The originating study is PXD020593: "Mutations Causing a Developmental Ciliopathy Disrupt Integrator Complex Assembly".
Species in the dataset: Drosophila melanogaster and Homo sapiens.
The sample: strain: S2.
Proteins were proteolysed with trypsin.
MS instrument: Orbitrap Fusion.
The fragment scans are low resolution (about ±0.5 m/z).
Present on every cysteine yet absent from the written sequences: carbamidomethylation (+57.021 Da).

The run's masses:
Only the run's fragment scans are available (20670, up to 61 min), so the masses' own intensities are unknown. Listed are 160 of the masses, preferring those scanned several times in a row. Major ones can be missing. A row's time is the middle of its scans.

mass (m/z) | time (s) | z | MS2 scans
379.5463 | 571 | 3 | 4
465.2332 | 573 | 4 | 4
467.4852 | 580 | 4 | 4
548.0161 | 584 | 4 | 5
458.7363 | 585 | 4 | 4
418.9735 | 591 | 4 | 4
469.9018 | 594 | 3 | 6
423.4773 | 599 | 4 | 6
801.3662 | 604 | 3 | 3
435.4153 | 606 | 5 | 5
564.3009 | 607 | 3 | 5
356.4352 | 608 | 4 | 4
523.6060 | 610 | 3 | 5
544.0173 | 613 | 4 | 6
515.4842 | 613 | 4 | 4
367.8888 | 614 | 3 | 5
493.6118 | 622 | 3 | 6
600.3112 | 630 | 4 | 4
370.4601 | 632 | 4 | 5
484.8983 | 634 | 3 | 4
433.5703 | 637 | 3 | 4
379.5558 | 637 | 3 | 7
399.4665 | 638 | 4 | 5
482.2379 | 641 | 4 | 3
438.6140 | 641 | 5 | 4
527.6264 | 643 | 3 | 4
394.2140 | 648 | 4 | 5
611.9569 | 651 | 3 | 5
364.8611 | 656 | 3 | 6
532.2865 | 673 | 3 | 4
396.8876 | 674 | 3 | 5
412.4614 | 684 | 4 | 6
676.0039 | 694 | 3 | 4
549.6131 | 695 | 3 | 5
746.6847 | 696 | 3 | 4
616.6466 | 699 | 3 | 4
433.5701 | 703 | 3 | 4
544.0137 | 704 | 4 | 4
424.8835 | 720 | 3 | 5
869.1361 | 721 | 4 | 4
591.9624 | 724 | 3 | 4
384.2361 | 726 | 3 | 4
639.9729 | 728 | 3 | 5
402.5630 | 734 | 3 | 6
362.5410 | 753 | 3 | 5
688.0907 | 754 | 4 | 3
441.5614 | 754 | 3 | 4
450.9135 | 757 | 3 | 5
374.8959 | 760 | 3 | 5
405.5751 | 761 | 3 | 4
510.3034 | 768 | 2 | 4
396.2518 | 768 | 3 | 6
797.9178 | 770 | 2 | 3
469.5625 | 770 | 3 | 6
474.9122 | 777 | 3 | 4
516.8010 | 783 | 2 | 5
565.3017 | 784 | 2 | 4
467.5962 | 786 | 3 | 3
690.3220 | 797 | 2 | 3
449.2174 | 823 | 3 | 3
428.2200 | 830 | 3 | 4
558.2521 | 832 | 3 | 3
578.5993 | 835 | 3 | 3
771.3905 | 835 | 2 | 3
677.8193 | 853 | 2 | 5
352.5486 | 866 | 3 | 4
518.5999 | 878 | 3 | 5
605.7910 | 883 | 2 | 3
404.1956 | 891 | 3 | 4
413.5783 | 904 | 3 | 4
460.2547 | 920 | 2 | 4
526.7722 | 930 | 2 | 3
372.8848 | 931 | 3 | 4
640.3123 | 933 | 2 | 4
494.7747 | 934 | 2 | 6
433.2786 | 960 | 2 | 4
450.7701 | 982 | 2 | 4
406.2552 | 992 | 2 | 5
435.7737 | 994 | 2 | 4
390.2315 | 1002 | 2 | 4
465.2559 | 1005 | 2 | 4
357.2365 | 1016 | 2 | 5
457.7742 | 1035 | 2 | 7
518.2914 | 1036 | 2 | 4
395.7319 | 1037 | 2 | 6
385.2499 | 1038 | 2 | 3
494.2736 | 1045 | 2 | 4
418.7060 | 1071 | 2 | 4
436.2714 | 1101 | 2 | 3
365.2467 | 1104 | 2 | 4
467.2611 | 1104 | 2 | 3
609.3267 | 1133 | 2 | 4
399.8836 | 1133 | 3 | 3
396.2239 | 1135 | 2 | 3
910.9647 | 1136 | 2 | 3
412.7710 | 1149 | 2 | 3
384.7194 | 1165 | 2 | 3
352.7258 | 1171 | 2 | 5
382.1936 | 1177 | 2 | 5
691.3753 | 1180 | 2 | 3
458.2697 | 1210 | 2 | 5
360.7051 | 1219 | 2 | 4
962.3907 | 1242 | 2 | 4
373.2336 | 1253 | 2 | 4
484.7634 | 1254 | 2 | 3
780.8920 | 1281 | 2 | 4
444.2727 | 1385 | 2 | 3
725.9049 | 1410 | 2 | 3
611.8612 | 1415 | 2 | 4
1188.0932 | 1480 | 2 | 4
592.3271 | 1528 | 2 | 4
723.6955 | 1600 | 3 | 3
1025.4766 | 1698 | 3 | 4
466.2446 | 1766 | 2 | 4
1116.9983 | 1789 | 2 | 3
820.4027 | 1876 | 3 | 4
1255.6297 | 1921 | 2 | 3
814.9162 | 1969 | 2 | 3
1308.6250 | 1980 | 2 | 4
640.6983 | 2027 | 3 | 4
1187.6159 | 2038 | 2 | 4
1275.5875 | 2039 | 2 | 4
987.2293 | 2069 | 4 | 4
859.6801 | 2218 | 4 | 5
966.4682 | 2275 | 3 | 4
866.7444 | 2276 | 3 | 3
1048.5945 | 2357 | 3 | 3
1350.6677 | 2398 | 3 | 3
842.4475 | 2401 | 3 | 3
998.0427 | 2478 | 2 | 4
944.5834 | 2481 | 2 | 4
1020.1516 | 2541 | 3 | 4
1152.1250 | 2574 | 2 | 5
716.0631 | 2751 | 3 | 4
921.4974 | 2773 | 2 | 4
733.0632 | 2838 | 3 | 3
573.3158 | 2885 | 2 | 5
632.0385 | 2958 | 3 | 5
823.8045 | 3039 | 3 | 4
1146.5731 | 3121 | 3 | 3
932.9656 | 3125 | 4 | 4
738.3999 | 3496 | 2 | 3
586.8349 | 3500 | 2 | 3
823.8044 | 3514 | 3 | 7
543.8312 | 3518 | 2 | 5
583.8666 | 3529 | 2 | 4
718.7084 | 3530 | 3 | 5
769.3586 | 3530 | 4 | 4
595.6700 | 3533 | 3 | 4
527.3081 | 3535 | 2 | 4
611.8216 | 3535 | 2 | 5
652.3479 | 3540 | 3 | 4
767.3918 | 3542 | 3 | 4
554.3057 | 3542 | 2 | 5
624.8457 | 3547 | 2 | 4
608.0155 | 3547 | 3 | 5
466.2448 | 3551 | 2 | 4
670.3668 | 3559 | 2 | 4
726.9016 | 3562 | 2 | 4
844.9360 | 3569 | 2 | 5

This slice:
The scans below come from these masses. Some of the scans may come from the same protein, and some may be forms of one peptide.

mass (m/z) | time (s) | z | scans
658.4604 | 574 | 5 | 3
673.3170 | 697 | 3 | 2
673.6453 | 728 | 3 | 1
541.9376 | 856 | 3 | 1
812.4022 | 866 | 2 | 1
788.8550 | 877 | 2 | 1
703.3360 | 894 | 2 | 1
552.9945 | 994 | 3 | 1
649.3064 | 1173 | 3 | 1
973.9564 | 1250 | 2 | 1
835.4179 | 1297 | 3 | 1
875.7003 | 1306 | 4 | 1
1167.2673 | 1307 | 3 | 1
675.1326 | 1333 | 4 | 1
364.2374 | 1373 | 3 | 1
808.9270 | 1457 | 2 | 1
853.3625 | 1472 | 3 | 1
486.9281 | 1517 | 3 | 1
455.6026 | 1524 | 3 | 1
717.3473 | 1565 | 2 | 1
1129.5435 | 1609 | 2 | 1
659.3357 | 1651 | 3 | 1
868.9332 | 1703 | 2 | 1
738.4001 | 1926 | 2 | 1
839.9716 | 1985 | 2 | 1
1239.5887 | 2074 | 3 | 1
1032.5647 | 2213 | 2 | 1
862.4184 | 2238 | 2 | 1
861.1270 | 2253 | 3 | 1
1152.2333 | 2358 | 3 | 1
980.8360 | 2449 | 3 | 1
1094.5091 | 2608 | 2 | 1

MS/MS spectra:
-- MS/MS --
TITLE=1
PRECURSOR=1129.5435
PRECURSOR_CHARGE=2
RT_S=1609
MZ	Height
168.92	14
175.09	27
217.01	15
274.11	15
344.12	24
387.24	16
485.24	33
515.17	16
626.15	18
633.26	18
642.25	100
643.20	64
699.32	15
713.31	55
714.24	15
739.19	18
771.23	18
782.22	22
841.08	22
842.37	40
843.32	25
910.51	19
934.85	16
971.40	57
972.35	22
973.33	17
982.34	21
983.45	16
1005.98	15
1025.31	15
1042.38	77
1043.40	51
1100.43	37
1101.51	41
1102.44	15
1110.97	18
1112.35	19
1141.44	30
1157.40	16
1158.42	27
Peak assignments:
y1 175.09
y2 274.11
y3 387.24
y6 642.25
y7 713.31
y8 842.37
y9 971.40
y10 1042.38
y11 1141.44
b2 217.01
b7-NH3 771.23
y7 13C 714.24
y8 13C 843.32
y10 13C 1043.40
Call: SELDDLDSNQVAEEAPSAIVR (0.99)

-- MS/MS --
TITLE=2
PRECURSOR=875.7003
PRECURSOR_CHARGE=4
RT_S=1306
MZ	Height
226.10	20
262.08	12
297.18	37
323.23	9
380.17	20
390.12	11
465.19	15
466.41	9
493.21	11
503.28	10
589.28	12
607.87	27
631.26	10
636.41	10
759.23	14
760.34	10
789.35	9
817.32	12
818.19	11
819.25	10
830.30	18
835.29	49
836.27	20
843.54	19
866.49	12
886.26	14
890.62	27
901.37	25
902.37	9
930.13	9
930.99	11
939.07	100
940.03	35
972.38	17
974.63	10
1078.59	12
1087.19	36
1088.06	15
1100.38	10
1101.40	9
Peak assignments:
y2 262.08
y3 390.12
y4 503.28
y5 631.26
y6 759.23
y7 830.30
y8 901.37
y9 972.38
y10 1100.38
y17²⁺ 939.07
y18²⁺ 974.63
y20²⁺ 1087.19
b3 226.10
b9 835.29
b13²⁺ 607.87
b9-H2O 817.32
b5 or y6²⁺ 380.17
b9 13C 836.27
y8 13C 902.37
Call: AGPGPQQQAPPQGIPQAPPPTQQQQAAAQQLQSR (0.99)

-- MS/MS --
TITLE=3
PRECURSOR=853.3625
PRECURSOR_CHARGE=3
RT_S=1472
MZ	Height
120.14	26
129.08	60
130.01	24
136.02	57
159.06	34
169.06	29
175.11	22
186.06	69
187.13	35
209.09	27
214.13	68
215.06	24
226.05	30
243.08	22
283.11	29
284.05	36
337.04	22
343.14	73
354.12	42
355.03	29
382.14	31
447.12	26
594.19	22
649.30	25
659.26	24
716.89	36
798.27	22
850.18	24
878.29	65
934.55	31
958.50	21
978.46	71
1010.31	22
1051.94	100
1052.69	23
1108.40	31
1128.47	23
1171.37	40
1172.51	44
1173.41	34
Peak assignments:
y1 175.11
y9 1171.37
y13²⁺ 850.18
y14²⁺ 878.29
y16²⁺ 978.46
y17²⁺ 1051.94
y18²⁺ 1108.40
b2 214.13
b3 343.14
y6-NH3 798.27
a2 186.06
b9-NH3 or y7-NH3 958.50
imm F 120.14
imm Y 136.02
Call: NVEIFSIGDCDHPVCYECSTR (0.90)

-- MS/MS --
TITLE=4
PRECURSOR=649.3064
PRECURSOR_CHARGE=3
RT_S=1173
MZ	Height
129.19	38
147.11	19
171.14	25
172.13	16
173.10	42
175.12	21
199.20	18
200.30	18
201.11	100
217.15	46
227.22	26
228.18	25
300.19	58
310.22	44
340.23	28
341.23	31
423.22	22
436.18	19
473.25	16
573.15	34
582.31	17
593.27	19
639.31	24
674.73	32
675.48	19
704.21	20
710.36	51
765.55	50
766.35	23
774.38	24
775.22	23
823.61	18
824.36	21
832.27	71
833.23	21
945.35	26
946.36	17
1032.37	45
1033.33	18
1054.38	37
Peak assignments:
y1 175.12
y3 436.18
y4 573.15
y5 704.21
y6 775.22
y7 832.27
y8 945.35
y8²⁺ 473.25
y9 1032.37
y10²⁺ 582.31
y11²⁺ 639.31
y12²⁺ 674.73
y13²⁺ 710.36
y14²⁺ 774.38
y15²⁺ 824.36
b2 201.11
b3 300.19
a2 173.10
y7 13C 833.23
y8 13C 946.36
y9 13C 1033.33
Call: AEVVQAANMSLGAMHCTR (0.99)

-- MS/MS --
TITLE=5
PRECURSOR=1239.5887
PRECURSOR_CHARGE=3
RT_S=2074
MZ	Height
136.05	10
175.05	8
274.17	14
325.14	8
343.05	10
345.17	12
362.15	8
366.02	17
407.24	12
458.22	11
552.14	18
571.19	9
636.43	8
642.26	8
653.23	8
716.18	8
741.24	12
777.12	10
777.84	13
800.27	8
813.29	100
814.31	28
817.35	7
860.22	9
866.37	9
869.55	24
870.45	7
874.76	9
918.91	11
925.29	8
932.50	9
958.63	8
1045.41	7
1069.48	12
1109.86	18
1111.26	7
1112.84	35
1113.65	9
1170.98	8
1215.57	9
Peak assignments:
y1 175.05
y2 274.17
y6 716.18
y7 813.29
y7²⁺ 407.24
y15²⁺ 869.55
y16²⁺ 918.91
b3 325.14
b5 552.14
b6 653.23
b7 800.27
imm Y 136.05
y7 13C 814.31
Call: LPNNLTFTN(+0.98)SLGESYDIVPSPYTYTDPPDTEVR (0.75) or LPNNLTFTNSLGESYDIVPSPYTYTDPPDTEVR at M+1 (0.05) or LPNN(+0.98)LTFTNSLGESYDIVPSPYTYTDPPDTEVR (0.05)
Deamidation and a 13C precursor both add about 1 Da.

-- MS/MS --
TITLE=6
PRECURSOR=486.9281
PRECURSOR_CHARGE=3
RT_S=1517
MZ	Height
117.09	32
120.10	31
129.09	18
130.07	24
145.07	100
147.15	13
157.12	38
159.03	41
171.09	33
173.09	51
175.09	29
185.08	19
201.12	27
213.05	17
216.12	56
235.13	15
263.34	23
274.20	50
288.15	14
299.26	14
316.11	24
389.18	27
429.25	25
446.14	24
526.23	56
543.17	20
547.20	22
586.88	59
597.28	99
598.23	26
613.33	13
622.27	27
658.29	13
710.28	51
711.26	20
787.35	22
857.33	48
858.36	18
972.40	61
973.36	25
Peak assignments:
y1 175.09
y2 288.15
y3 389.18
y4 526.23
y5 597.28
y5²⁺ 299.26
y6 710.28
y7 857.33
y7²⁺ 429.25
y8 972.40
y9²⁺ 543.17
y10²⁺ 586.88
y11²⁺ 622.27
y12²⁺ 658.29
b2 145.07
b3 216.12
y1-H2O 157.12
y11-H2O²⁺ 613.33
a2 117.09
imm F 120.10
y5 13C 598.23
y6 13C 711.26
y7 13C 858.36
y8 13C 973.36
Call: SGAASLDFLAHTLR (0.99)

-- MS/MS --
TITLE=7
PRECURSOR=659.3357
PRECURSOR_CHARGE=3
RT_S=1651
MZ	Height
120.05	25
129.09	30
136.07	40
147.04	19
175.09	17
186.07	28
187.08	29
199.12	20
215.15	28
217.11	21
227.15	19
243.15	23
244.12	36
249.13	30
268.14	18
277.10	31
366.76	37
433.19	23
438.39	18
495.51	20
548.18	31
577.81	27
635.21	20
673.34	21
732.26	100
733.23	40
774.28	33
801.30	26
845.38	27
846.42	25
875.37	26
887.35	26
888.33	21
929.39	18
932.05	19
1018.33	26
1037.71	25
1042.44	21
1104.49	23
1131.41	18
Peak assignments:
y1 175.09
y5 635.21
y6 732.26
y6²⁺ 366.76
y7 845.38
y15²⁺ 932.05
b2 243.15
b8 1018.33
b9 1131.41
y9-NH3 1104.49
a2 215.15
imm F 120.05
imm Y 136.07
y6 13C 733.23
Call: IEAEFHQYILPFESPR (0.90)

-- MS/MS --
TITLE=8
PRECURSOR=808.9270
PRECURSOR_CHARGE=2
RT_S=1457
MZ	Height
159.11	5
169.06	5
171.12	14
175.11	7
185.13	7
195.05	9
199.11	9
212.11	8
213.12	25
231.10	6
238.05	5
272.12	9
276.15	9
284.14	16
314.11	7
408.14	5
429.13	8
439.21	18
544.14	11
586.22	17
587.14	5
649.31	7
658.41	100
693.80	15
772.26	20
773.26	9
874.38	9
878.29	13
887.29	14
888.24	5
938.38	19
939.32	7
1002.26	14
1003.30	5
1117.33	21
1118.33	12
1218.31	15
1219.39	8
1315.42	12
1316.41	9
Peak assignments:
y1 175.11
y8 938.38
b2 159.11
y2 or b3 272.12
y8 13C 939.32
Call: ASLPNPVPPPLM(+15.99)DPR (0.50)

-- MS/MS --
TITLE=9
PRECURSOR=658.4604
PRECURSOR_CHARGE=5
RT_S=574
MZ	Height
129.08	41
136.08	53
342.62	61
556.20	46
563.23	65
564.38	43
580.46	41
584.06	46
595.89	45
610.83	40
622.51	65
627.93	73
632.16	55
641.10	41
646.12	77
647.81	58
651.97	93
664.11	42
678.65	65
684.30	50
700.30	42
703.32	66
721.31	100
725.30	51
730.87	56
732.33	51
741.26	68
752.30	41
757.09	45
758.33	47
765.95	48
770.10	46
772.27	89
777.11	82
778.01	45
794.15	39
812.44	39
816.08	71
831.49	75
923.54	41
Peak assignments: nothing assigned
Call: none found

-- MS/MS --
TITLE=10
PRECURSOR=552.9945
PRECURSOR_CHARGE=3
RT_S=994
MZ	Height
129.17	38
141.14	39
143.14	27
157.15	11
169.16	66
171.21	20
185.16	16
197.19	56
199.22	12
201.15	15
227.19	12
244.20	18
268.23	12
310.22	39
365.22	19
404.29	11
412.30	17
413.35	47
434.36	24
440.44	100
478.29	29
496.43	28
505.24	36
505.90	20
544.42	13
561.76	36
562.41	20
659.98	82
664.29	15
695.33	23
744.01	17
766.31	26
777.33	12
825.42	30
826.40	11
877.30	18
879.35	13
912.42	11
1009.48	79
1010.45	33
Peak assignments:
y2 244.20
y4 412.30
y8 825.42
y8²⁺ 413.35
y9 912.42
y10 1009.48
y10²⁺ 505.24
y11²⁺ 561.76
y13²⁺ 659.98
y13³⁺ 440.44
y14²⁺ 695.33
y15²⁺ 744.01
b2 171.21
b3 268.23
y1-H2O 129.17
y2-NH3 227.19
y8-H2O²⁺ 404.29
a2 143.14
y15³⁺ or y10-H2O²⁺ 496.43
y8 13C 826.40
y10 13C 1010.45
Call: VAPAPVLPSPTSKPAPK (0.99)

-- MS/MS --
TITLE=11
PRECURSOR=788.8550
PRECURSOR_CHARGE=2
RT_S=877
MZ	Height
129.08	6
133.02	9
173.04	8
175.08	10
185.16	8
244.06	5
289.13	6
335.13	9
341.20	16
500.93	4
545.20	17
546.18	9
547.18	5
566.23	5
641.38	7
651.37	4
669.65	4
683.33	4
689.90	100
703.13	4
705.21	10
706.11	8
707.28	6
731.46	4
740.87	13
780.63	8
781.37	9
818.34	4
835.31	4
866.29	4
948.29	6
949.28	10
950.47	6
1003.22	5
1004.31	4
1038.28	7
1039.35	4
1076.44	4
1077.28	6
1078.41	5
Peak assignments:
y1 175.08
y2 335.13
y4 545.20
y5 705.21
y7 948.29
y8 1076.44
a2 185.16
Call: VLCQQNECPICR (0.98)

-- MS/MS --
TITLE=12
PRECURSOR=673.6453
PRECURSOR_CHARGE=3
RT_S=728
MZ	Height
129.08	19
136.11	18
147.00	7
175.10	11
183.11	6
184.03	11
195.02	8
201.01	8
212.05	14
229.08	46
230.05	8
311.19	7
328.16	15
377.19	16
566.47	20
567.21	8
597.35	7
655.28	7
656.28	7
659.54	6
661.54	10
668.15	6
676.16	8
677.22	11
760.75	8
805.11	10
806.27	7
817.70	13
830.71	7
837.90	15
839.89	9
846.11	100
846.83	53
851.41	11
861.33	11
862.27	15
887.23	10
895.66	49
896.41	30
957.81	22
Peak assignments:
y1 175.10
y3 377.19
y6 677.22
y9 862.27
y15²⁺ 760.75
y16²⁺ 817.70
y17²⁺ 846.11
y18²⁺ 895.66
b2 229.08
b3 328.16
b6 655.28
b2-NH3 212.05
b3-NH3 311.19
a2 201.01
imm Y 136.11
Call: NNVGNRPGQGYGGAANN(+0.98)AMR (0.70) or NNVGNRPGQGYGGAAN(+0.98)NAMR (0.20)
Too few site-determining ions to place the modification firmly.

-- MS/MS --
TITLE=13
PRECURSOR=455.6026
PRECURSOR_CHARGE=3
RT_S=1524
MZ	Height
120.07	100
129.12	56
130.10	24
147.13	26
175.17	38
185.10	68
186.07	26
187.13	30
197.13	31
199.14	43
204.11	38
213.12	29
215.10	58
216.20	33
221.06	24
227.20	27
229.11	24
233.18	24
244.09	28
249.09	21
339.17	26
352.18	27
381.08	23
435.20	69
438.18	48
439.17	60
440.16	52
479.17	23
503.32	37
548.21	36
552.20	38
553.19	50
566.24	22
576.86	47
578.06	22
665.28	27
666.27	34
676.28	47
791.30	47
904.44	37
Peak assignments:
y1 175.17
y3 435.20
y4 548.21
y5 676.28
y5²⁺ 339.17
y6 791.30
y7 904.44
y8²⁺ 503.32
y9²⁺ 576.86
b2 213.12
a2 185.10
imm F 120.07
Call: VLFTLDKLPYR (0.99)

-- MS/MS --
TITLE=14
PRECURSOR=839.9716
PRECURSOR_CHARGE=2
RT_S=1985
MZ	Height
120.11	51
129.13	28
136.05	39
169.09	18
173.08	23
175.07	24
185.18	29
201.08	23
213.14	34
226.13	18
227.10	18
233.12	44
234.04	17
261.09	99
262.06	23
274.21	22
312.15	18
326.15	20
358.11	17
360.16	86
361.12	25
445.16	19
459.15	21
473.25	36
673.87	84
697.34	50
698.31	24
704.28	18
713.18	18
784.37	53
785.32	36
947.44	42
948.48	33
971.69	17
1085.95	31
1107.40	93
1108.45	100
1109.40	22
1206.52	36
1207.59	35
Peak assignments:
y1 175.07
y2 274.21
y7 697.34
y8 784.37
y9 947.44
y10 1107.40
y11 1206.52
b2 261.09
b3 360.16
b4 473.25
a2 233.12
a4 445.16
a6 704.28
imm Y 136.05
b3 13C 361.12
y7 13C 698.31
y9 13C 948.48
Call: FLVLVCYSPAALAVR (0.99)

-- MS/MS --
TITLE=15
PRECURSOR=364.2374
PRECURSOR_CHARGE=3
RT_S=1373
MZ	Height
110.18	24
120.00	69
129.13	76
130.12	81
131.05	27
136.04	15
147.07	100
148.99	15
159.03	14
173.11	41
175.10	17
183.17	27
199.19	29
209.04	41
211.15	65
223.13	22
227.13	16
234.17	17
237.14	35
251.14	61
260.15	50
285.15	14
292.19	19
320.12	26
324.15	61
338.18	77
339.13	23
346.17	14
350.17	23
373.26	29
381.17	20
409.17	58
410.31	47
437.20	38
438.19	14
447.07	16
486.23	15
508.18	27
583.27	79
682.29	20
Peak assignments:
y1 147.07
y2 260.15
y3 373.26
y4 486.23
y5 583.27
y5²⁺ 292.19
b2 159.03
b4 409.17
b5 508.18
y1-H2O 129.13
a4 381.17
imm H 110.18
Call: ASLHVPLLLK (0.99)

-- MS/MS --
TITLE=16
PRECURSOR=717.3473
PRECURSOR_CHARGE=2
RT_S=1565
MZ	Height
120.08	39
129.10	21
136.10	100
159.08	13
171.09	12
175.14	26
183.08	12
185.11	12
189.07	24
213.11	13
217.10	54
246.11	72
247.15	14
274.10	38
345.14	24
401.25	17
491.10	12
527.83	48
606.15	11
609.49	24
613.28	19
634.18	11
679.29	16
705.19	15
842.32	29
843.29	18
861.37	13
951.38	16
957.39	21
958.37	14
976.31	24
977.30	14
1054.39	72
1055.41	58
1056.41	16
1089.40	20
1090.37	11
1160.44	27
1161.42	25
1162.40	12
Peak assignments:
y1 175.14
y5 634.18
y7 861.37
y8 976.31
y9 1089.40
b3 345.14
a2 246.11
y2 or b2 274.10
y10 or b10 1160.44
y8 13C 977.30
y9 13C 1090.37
Call: CIALDNLNDMVR (0.99)

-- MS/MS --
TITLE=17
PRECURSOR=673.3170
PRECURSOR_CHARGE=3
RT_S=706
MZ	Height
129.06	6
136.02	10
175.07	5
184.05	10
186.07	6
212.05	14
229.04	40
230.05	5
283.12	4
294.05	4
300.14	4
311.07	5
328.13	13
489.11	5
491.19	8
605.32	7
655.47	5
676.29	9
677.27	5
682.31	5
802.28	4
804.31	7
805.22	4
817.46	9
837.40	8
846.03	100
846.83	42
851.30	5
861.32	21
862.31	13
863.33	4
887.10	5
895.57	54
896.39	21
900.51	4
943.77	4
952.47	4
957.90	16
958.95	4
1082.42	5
Peak assignments:
y1 175.07
y4 491.19
y6 676.29
y8 804.31
y9 861.32
y14²⁺ 682.31
y16²⁺ 817.46
y17²⁺ 846.03
y18²⁺ 895.57
y19²⁺ 952.47
b2 229.04
b3 328.13
b2-NH3 212.05
b3-NH3 311.07
a3 300.14
imm Y 136.02
y6 13C 677.27
y8 13C 805.22
y9 13C 862.31
Call: NNVGNRPGQGYGGAANNAMR (0.99)

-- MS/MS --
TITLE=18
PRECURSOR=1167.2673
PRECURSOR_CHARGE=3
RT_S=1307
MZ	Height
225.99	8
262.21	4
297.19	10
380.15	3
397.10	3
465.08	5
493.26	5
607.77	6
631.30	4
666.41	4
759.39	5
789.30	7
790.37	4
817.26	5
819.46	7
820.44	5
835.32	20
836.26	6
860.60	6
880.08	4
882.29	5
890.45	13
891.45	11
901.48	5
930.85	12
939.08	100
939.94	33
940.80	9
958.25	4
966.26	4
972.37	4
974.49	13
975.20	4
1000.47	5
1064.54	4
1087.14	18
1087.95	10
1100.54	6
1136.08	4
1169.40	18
The same neutral mass as scan 2, in a different charge state and at about the same time. The peaks in common include scan 2's y5, y6, y8, y9, y10, y17²⁺, y18²⁺ and y20²⁺.
Peak assignments:
y2 262.21
y5 631.30
y6 759.39
y8 901.48
y9 972.37
y10 1100.54
y16²⁺ 890.45
y17²⁺ 939.08
y18²⁺ 974.49
y20²⁺ 1087.14
b3 225.99
b5 380.15
b9 835.32
b9-H2O 817.26
b9 13C 836.26
Call: AGPGPQQQAPPQGIPQAPPPTQQQQAAAQQLQSR (0.90)

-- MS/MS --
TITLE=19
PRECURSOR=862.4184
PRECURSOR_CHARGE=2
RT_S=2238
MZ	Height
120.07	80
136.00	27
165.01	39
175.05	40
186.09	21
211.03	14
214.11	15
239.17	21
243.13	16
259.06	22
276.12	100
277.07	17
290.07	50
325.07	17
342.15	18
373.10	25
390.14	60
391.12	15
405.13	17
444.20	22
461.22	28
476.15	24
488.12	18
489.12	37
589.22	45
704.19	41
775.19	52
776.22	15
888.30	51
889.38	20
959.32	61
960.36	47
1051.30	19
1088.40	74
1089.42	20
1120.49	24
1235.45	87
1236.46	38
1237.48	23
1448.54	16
Peak assignments:
y1 175.05
y2 290.07
y3 405.13
y4 476.15
y5 589.22
y6 704.19
y7 775.19
y8 888.30
y9 959.32
y10 1088.40
y11 1235.45
y13 1448.54
b2 276.12
b3 390.14
b4 489.12
b2-NH3 259.06
b3-NH3 373.10
a4 461.22
b3 13C 391.12
y7 13C 776.22
y8 13C 889.38
y9 13C 960.36
y10 13C 1089.42
y11 13C 1236.46
Call: FQNVFEALADIADDR (0.99)

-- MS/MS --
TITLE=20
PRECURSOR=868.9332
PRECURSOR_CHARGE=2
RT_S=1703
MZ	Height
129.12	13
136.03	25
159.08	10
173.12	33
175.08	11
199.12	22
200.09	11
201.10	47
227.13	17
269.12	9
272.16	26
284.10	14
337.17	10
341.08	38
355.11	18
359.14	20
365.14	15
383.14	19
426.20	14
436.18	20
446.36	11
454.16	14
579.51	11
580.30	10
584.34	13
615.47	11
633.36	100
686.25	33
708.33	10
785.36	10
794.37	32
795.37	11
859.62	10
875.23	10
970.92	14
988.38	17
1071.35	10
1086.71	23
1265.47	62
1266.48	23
Peak assignments:
y8 1071.35
y10 1265.47
y10²⁺ 633.36
b2 201.10
b3 272.16
b4 359.14
y1-H2O 129.12
b4-H2O 341.08
b5-H2O 454.16
a2 173.12
imm Y 136.03
y10 13C 1266.48
Call: TVASLPPEQMYELMK (0.99)

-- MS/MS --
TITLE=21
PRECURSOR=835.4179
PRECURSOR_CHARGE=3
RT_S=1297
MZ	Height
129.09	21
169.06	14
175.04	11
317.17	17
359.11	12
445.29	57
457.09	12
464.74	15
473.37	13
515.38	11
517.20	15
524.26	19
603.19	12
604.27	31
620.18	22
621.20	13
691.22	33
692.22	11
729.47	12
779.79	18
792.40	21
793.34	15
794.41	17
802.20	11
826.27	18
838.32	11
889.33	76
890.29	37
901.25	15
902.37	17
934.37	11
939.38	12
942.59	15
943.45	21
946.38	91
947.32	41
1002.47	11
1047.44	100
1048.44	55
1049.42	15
Peak assignments:
y1 175.04
y3 317.17
y5 517.20
y6 604.27
y7 691.22
y8 792.40
y9 889.33
y9²⁺ 445.29
y10 946.38
y11 1047.44
y11²⁺ 524.26
y19²⁺ 802.20
y22²⁺ 943.45
b3 359.11
b5 620.18
b8 901.25
b16²⁺ 729.47
b17²⁺ 779.79
b5-NH3 603.19
y22-NH3²⁺ or y22-H2O²⁺ 934.37
y7 13C 692.22
y9 13C 890.29
y10 13C 947.32
y11 13C 1048.44
Call: TKENFPALGGGN(+0.98)GGGVTGPTSSSIAAR (0.65) or TKEN(+0.98)FPALGGGNGGGVTGPTSSSIAAR (0.15)
Too few site-determining ions to place the modification firmly.

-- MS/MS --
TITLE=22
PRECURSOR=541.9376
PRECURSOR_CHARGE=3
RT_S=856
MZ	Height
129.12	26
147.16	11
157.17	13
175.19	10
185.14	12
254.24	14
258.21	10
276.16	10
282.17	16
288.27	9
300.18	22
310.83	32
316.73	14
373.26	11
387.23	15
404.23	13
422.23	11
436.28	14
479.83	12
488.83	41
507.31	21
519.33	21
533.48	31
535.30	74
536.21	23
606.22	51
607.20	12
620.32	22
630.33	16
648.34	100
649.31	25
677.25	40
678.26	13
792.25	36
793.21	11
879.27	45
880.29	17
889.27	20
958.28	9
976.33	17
Peak assignments:
y1 147.16
y2 276.16
y3 404.23
y4 519.33
y5 606.22
y6 677.25
y7 792.25
y8 879.27
y9 976.33
y9²⁺ 488.83
b5 436.28
b6 535.30
b7 648.34
b8²⁺ 373.26
y1-H2O 129.12
y3-NH3 387.23
b7-H2O 630.33
a6 507.31
a7 620.32
b6 13C 536.21
y5 13C 607.20
b7 13C 649.31
y6 13C 678.26
y7 13C 793.21
y8 13C 880.29
Call: LGAHGVLPSDASDQEK (0.99)

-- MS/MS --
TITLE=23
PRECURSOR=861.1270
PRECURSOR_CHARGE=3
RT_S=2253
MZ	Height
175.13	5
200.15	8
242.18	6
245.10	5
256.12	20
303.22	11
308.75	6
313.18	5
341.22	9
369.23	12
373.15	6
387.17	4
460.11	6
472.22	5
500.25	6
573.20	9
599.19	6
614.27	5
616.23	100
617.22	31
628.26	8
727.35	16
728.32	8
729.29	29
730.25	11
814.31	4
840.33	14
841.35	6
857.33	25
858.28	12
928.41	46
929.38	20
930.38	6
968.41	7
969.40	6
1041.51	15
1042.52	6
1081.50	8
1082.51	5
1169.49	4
Peak assignments:
y1 175.13
y2 303.22
y5 616.23
y5²⁺ 308.75
y6 729.29
y7 857.33
y8 928.41
y9 1041.51
y10 1169.49
b3 256.12
b4 369.23
b5 500.25
b6 628.26
b7 727.35
b10 1081.50
y5-NH3 599.19
a4 341.22
a5 472.22
b8 or y7-NH3 840.33
y5 13C 617.22
b7 13C 728.32
y6 13C 730.25
y7 13C 858.28
y8 13C 929.38
y9 13C 1042.52
b10 13C 1082.51
Call: AALIMQVLQLSDEQIAQLPSEQR (0.99)

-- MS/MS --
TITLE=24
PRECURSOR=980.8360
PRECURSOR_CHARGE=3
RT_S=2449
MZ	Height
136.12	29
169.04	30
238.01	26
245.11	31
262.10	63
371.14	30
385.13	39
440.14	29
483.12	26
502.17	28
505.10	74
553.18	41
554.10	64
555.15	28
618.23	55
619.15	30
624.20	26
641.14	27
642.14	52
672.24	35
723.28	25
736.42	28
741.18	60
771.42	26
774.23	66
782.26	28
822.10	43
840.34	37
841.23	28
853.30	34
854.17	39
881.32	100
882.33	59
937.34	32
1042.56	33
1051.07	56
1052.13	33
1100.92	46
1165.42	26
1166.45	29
Peak assignments:
y2 262.10
y4 505.10
y5 618.23
y7 774.23
y10 1165.42
y19²⁺ 1051.07
y20²⁺ 1100.92
b7 642.14
b8 741.18
b9 840.34
b5-H2O 440.14
b7-H2O 624.20
b8-H2O 723.28
b4 or b8²⁺ 371.14
y8 or b10 937.34
imm Y 136.12
y5 13C 619.15
Call: DSPASLAVVPFSAVGITYNNYGVLGWSR (0.90)

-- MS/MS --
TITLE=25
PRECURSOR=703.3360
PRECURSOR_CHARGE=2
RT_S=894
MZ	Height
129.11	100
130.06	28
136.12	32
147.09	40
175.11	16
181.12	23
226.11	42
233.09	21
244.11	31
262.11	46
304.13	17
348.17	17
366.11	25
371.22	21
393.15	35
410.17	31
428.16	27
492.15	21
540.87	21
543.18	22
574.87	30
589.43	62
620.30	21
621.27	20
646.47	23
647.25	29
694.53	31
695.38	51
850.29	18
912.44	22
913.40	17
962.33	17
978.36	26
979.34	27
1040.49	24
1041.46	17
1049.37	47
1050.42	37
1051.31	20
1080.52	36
Peak assignments:
y1 147.09
y2 262.11
y3 393.15
y7 850.29
y8 978.36
y9 1049.37
y10²⁺ 589.43
y11²⁺ 647.25
b4 428.16
y1-H2O 129.11
y2-H2O 244.11
b4-H2O 410.17
parent-H2O²⁺ 694.53
y9 13C 1050.42
Call: (+42.01)-ADKAQEQSIMDK (0.99)

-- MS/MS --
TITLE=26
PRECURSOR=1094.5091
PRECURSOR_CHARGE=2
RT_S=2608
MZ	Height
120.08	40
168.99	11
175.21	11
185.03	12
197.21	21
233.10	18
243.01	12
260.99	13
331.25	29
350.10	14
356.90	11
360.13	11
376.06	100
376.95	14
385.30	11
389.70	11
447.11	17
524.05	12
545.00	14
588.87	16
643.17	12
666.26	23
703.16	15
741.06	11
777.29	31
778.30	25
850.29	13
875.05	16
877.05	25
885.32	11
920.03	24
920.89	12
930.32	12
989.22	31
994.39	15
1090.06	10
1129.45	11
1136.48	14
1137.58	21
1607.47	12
Peak assignments:
y3 331.25
y7 777.29
y9 989.22
y10 1136.48
y16²⁺ 920.03
b3 350.10
b4 447.11
b2-H2O 185.03
imm F 120.08
Call: SDFPYDPVMFLVAEMDGVR (0.90)

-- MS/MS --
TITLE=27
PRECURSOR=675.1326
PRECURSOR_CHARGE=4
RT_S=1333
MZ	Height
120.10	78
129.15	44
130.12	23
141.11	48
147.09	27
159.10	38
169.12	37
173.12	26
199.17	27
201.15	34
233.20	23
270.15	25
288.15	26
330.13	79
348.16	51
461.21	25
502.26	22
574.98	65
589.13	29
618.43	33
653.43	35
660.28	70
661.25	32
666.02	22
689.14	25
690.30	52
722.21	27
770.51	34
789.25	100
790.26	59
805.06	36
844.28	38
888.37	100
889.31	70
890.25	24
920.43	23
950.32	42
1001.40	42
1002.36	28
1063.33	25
Peak assignments:
y1 147.09
y3²⁺ 159.10
y6 589.13
y7 690.30
y8 789.25
b2 169.12
b17²⁺ 805.06
b16-H2O²⁺ 722.21
a2 141.11
imm F 120.10
y8 13C 790.26
Call: APPGLKPGGPLKPPPGFVSNVTANSVAK (0.90)

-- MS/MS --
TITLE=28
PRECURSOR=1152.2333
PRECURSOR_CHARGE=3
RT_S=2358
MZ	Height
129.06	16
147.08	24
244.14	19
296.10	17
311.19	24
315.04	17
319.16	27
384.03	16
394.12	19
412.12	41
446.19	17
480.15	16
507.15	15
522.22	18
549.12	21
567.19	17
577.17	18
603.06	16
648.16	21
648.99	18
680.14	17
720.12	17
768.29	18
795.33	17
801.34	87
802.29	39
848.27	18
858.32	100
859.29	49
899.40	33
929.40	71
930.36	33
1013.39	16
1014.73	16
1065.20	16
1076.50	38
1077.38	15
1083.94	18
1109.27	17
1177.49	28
Peak assignments:
y1 147.08
y3 319.16
y9 801.34
y10 858.32
y11 929.40
y12 1076.50
y13 1177.49
b4 480.15
b5 567.19
b7 795.33
y1-H2O 129.06
b5-H2O 549.12
b6-H2O 648.16
y9 13C 802.29
y10 13C 859.29
y11 13C 930.36
y12 13C 1077.38
Call: SDYNSVESFGCPLPVVVNEALTFAGPGAGTVTAK (0.90)

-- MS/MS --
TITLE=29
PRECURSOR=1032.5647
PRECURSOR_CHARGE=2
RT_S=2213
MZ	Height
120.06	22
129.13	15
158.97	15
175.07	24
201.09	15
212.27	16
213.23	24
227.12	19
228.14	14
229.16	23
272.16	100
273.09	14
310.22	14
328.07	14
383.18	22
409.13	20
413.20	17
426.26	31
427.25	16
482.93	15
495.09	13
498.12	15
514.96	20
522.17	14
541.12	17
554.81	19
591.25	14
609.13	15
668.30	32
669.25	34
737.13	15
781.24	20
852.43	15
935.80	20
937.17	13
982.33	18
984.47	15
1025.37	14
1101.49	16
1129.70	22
Peak assignments:
y1 175.07
y2 272.16
y6 668.30
y9 1025.37
b2 213.23
b4 427.25
Call: IVITIAEDLAEDIPIADPR (0.90)

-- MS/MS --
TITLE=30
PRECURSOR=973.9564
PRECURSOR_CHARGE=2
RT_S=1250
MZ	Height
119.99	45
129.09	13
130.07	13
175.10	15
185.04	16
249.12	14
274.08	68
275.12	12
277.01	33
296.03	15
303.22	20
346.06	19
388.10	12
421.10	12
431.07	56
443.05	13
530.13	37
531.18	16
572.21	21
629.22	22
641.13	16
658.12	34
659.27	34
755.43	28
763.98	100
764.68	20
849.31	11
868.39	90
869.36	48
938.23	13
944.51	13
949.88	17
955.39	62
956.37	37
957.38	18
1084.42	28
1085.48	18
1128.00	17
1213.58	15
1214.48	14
Peak assignments:
y1 175.10
y3 431.07
y4 530.13
y5 658.12
y7 868.39
y8 955.39
y9 1084.42
y10 1213.58
y13²⁺ 763.98
b4 421.10
y5-NH3 641.13
b3-H2O 274.08
imm F 119.99
y4 13C 531.18
y7 13C 869.36
y8 13C 956.37
y9 13C 1085.48
y10 13C 1214.48
Call: GSFEPSEEESPLQVQQR (0.99)

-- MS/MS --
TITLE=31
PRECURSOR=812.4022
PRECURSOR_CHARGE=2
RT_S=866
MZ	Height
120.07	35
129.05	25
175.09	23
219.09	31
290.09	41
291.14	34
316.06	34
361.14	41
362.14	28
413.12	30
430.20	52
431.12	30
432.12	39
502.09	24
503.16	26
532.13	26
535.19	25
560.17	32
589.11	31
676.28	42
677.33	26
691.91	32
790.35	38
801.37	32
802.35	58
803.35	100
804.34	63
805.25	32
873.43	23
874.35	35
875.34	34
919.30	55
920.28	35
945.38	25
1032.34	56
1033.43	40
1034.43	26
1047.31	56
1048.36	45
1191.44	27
Peak assignments:
y13²⁺ 691.91
b6 535.19
y1-H2O 129.05
y4-NH3 502.09
b4-H2O 361.14
parent-H2O²⁺ 803.35
Call: LGAHGVLPSDASDQEK (0.60)

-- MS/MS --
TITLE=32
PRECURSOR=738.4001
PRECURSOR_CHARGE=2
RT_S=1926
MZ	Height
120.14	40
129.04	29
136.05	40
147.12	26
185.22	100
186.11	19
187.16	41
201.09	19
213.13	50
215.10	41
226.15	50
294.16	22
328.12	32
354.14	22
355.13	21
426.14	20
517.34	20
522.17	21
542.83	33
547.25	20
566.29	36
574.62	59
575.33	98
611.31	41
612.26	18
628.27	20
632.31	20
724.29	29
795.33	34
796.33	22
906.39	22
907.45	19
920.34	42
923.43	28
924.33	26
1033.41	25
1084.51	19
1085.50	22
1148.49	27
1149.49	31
Peak assignments:
y1 147.12
y2 294.16
y5 611.31
y6 724.29
y7 795.33
y8 923.43
y10 1148.49
y10²⁺ 574.62
y11²⁺ 632.31
b2 213.13
b3 328.12
y1-H2O 129.04
y8-NH3 906.39
a2 185.22
imm F 120.14
y5 13C 612.26
y7 13C 796.33
Call: IVDPQQALGM(+15.99)LFK (0.99)

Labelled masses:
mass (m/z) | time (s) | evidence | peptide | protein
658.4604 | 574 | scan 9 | unknown | -
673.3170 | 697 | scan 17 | NNVGNRPGQGYGGAANNAMR | U6 snRNA-associated Sm-like protein LSm4 (Q9VKW8)
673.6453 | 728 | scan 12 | NNVGNRPGQGYGGAANN(+0.98)AMR (site uncertain) | U6 snRNA-associated Sm-like protein LSm4 (Q9VKW8)
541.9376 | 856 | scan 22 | LGAHGVLPSDASDQEK | CstF64
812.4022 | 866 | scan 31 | LGAHGVLPSDASDQEK (uncertain) | CstF64, if the peptide is right
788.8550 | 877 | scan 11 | VLCQQNECPICR | RING-type E3 ubiquitin transferase (Q8IGT4)
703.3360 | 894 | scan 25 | (+42.01)-ADKAQEQSIMDK | CstF64
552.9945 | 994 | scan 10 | VAPAPVLPSPTSKPAPK | RING-type E3 ubiquitin transferase (Q8IGT4)
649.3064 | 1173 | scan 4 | AEVVQAANMSLGAMHCTR | stck
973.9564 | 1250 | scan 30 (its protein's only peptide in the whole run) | GSFEPSEEESPLQVQQR | Sec8 (rests on one peptide)
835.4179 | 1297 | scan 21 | TKENFPALGGGN(+0.98)GGGVTGPTSSSIAAR (uncertain) | RING-type E3 ubiquitin transferase (Q8IGT4), if the peptide is right
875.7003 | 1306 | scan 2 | AGPGPQQQAPPQGIPQAPPPTQQQQAAAQQLQSR | CstF64
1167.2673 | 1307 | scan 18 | AGPGPQQQAPPQGIPQAPPPTQQQQAAAQQLQSR | CstF64
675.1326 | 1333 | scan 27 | APPGLKPGGPLKPPPGFVSNVTANSVAK | a variant or close relative of RING-type E3 ubiquitin transferase (Q8IGT4)
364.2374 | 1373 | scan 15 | ASLHVPLLLK | Vps16A
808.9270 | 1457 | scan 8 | ASLPNPVPPPLM(+15.99)DPR (uncertain) | CstF64, if the peptide is right
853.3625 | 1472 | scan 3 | NVEIFSIGDCDHPVCYECSTR | RING-type E3 ubiquitin transferase (Q8IGT4)
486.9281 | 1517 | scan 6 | SGAASLDFLAHTLR | fs(1)Yb
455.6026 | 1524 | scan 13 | VLFTLDKLPYR | RING-type E3 ubiquitin transferase (Q8IGT4)
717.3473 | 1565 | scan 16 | CIALDNLNDMVR | fs(1)Yb
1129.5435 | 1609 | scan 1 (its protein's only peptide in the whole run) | SELDDLDSNQVAEEAPSAIVR | ImpL2 (rests on one peptide)
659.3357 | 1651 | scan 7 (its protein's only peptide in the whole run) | IEAEFHQYILPFESPR | Snp (rests on one peptide)
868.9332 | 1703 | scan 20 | TVASLPPEQMYELMK | CstF64
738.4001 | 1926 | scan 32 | IVDPQQALGM(+15.99)LFK | CstF64
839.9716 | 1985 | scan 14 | FLVLVCYSPAALAVR | fs(1)Yb
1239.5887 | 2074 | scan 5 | LPNNLTFTN(+0.98)SLGESYDIVPSPYTYTDPPDTEVR (uncertain) | RING-type E3 ubiquitin transferase (Q8IGT4)
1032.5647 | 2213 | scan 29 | IVITIAEDLAEDIPIADPR | Nup133
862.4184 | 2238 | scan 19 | FQNVFEALADIADDR | Nup133
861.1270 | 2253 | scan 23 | AALIMQVLQLSDEQIAQLPSEQR | CstF64
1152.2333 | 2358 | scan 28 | SDYNSVESFGCPLPVVVNEALTFAGPGAGTVTAK | Nup133
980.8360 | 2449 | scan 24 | DSPASLAVVPFSAVGITYNNYGVLGWSR | fs(1)Yb
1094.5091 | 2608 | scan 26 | SDFPYDPVMFLVAEMDGVR | Vps16A

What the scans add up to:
- Scans 2, 18, 20, 22, 23, 25 and 32: 6 peptides of RE27227p (CstF64, Q86NL1). These scans cover residues 2-13, 130-144, 180-192 and 331-403 of its 437 residues. Scans 8 and 31 may belong here too.
- Scans 3, 5, 10, 11, 13 and 27: 6 peptides of RING-type E3 ubiquitin transferase (CG11414, Q8IGT4) or of its close relatives. Scan 21 may belong here too.
- Scans 6, 14, 16 and 24: 4 peptides of RNA helicase (fs(1)Yb, A0A075BHV8). These scans cover residues 28-41, 335-362, 533-544 and 833-847 of its 1046 residues.
- Scans 15 and 26: 2 peptides of Vacuolar protein sorting-associated protein 16 homolog (Vps16A, Q9VHG1). These scans cover residues 302-320 and 543-552 of its 833 residues.
- Scans 19, 28 and 29: 3 peptides of Nuclear pore complex protein Nup133 (Nup133, Q9VCW3). These scans cover residues 76-109, 602-620 and 743-757 of its 1200 residues.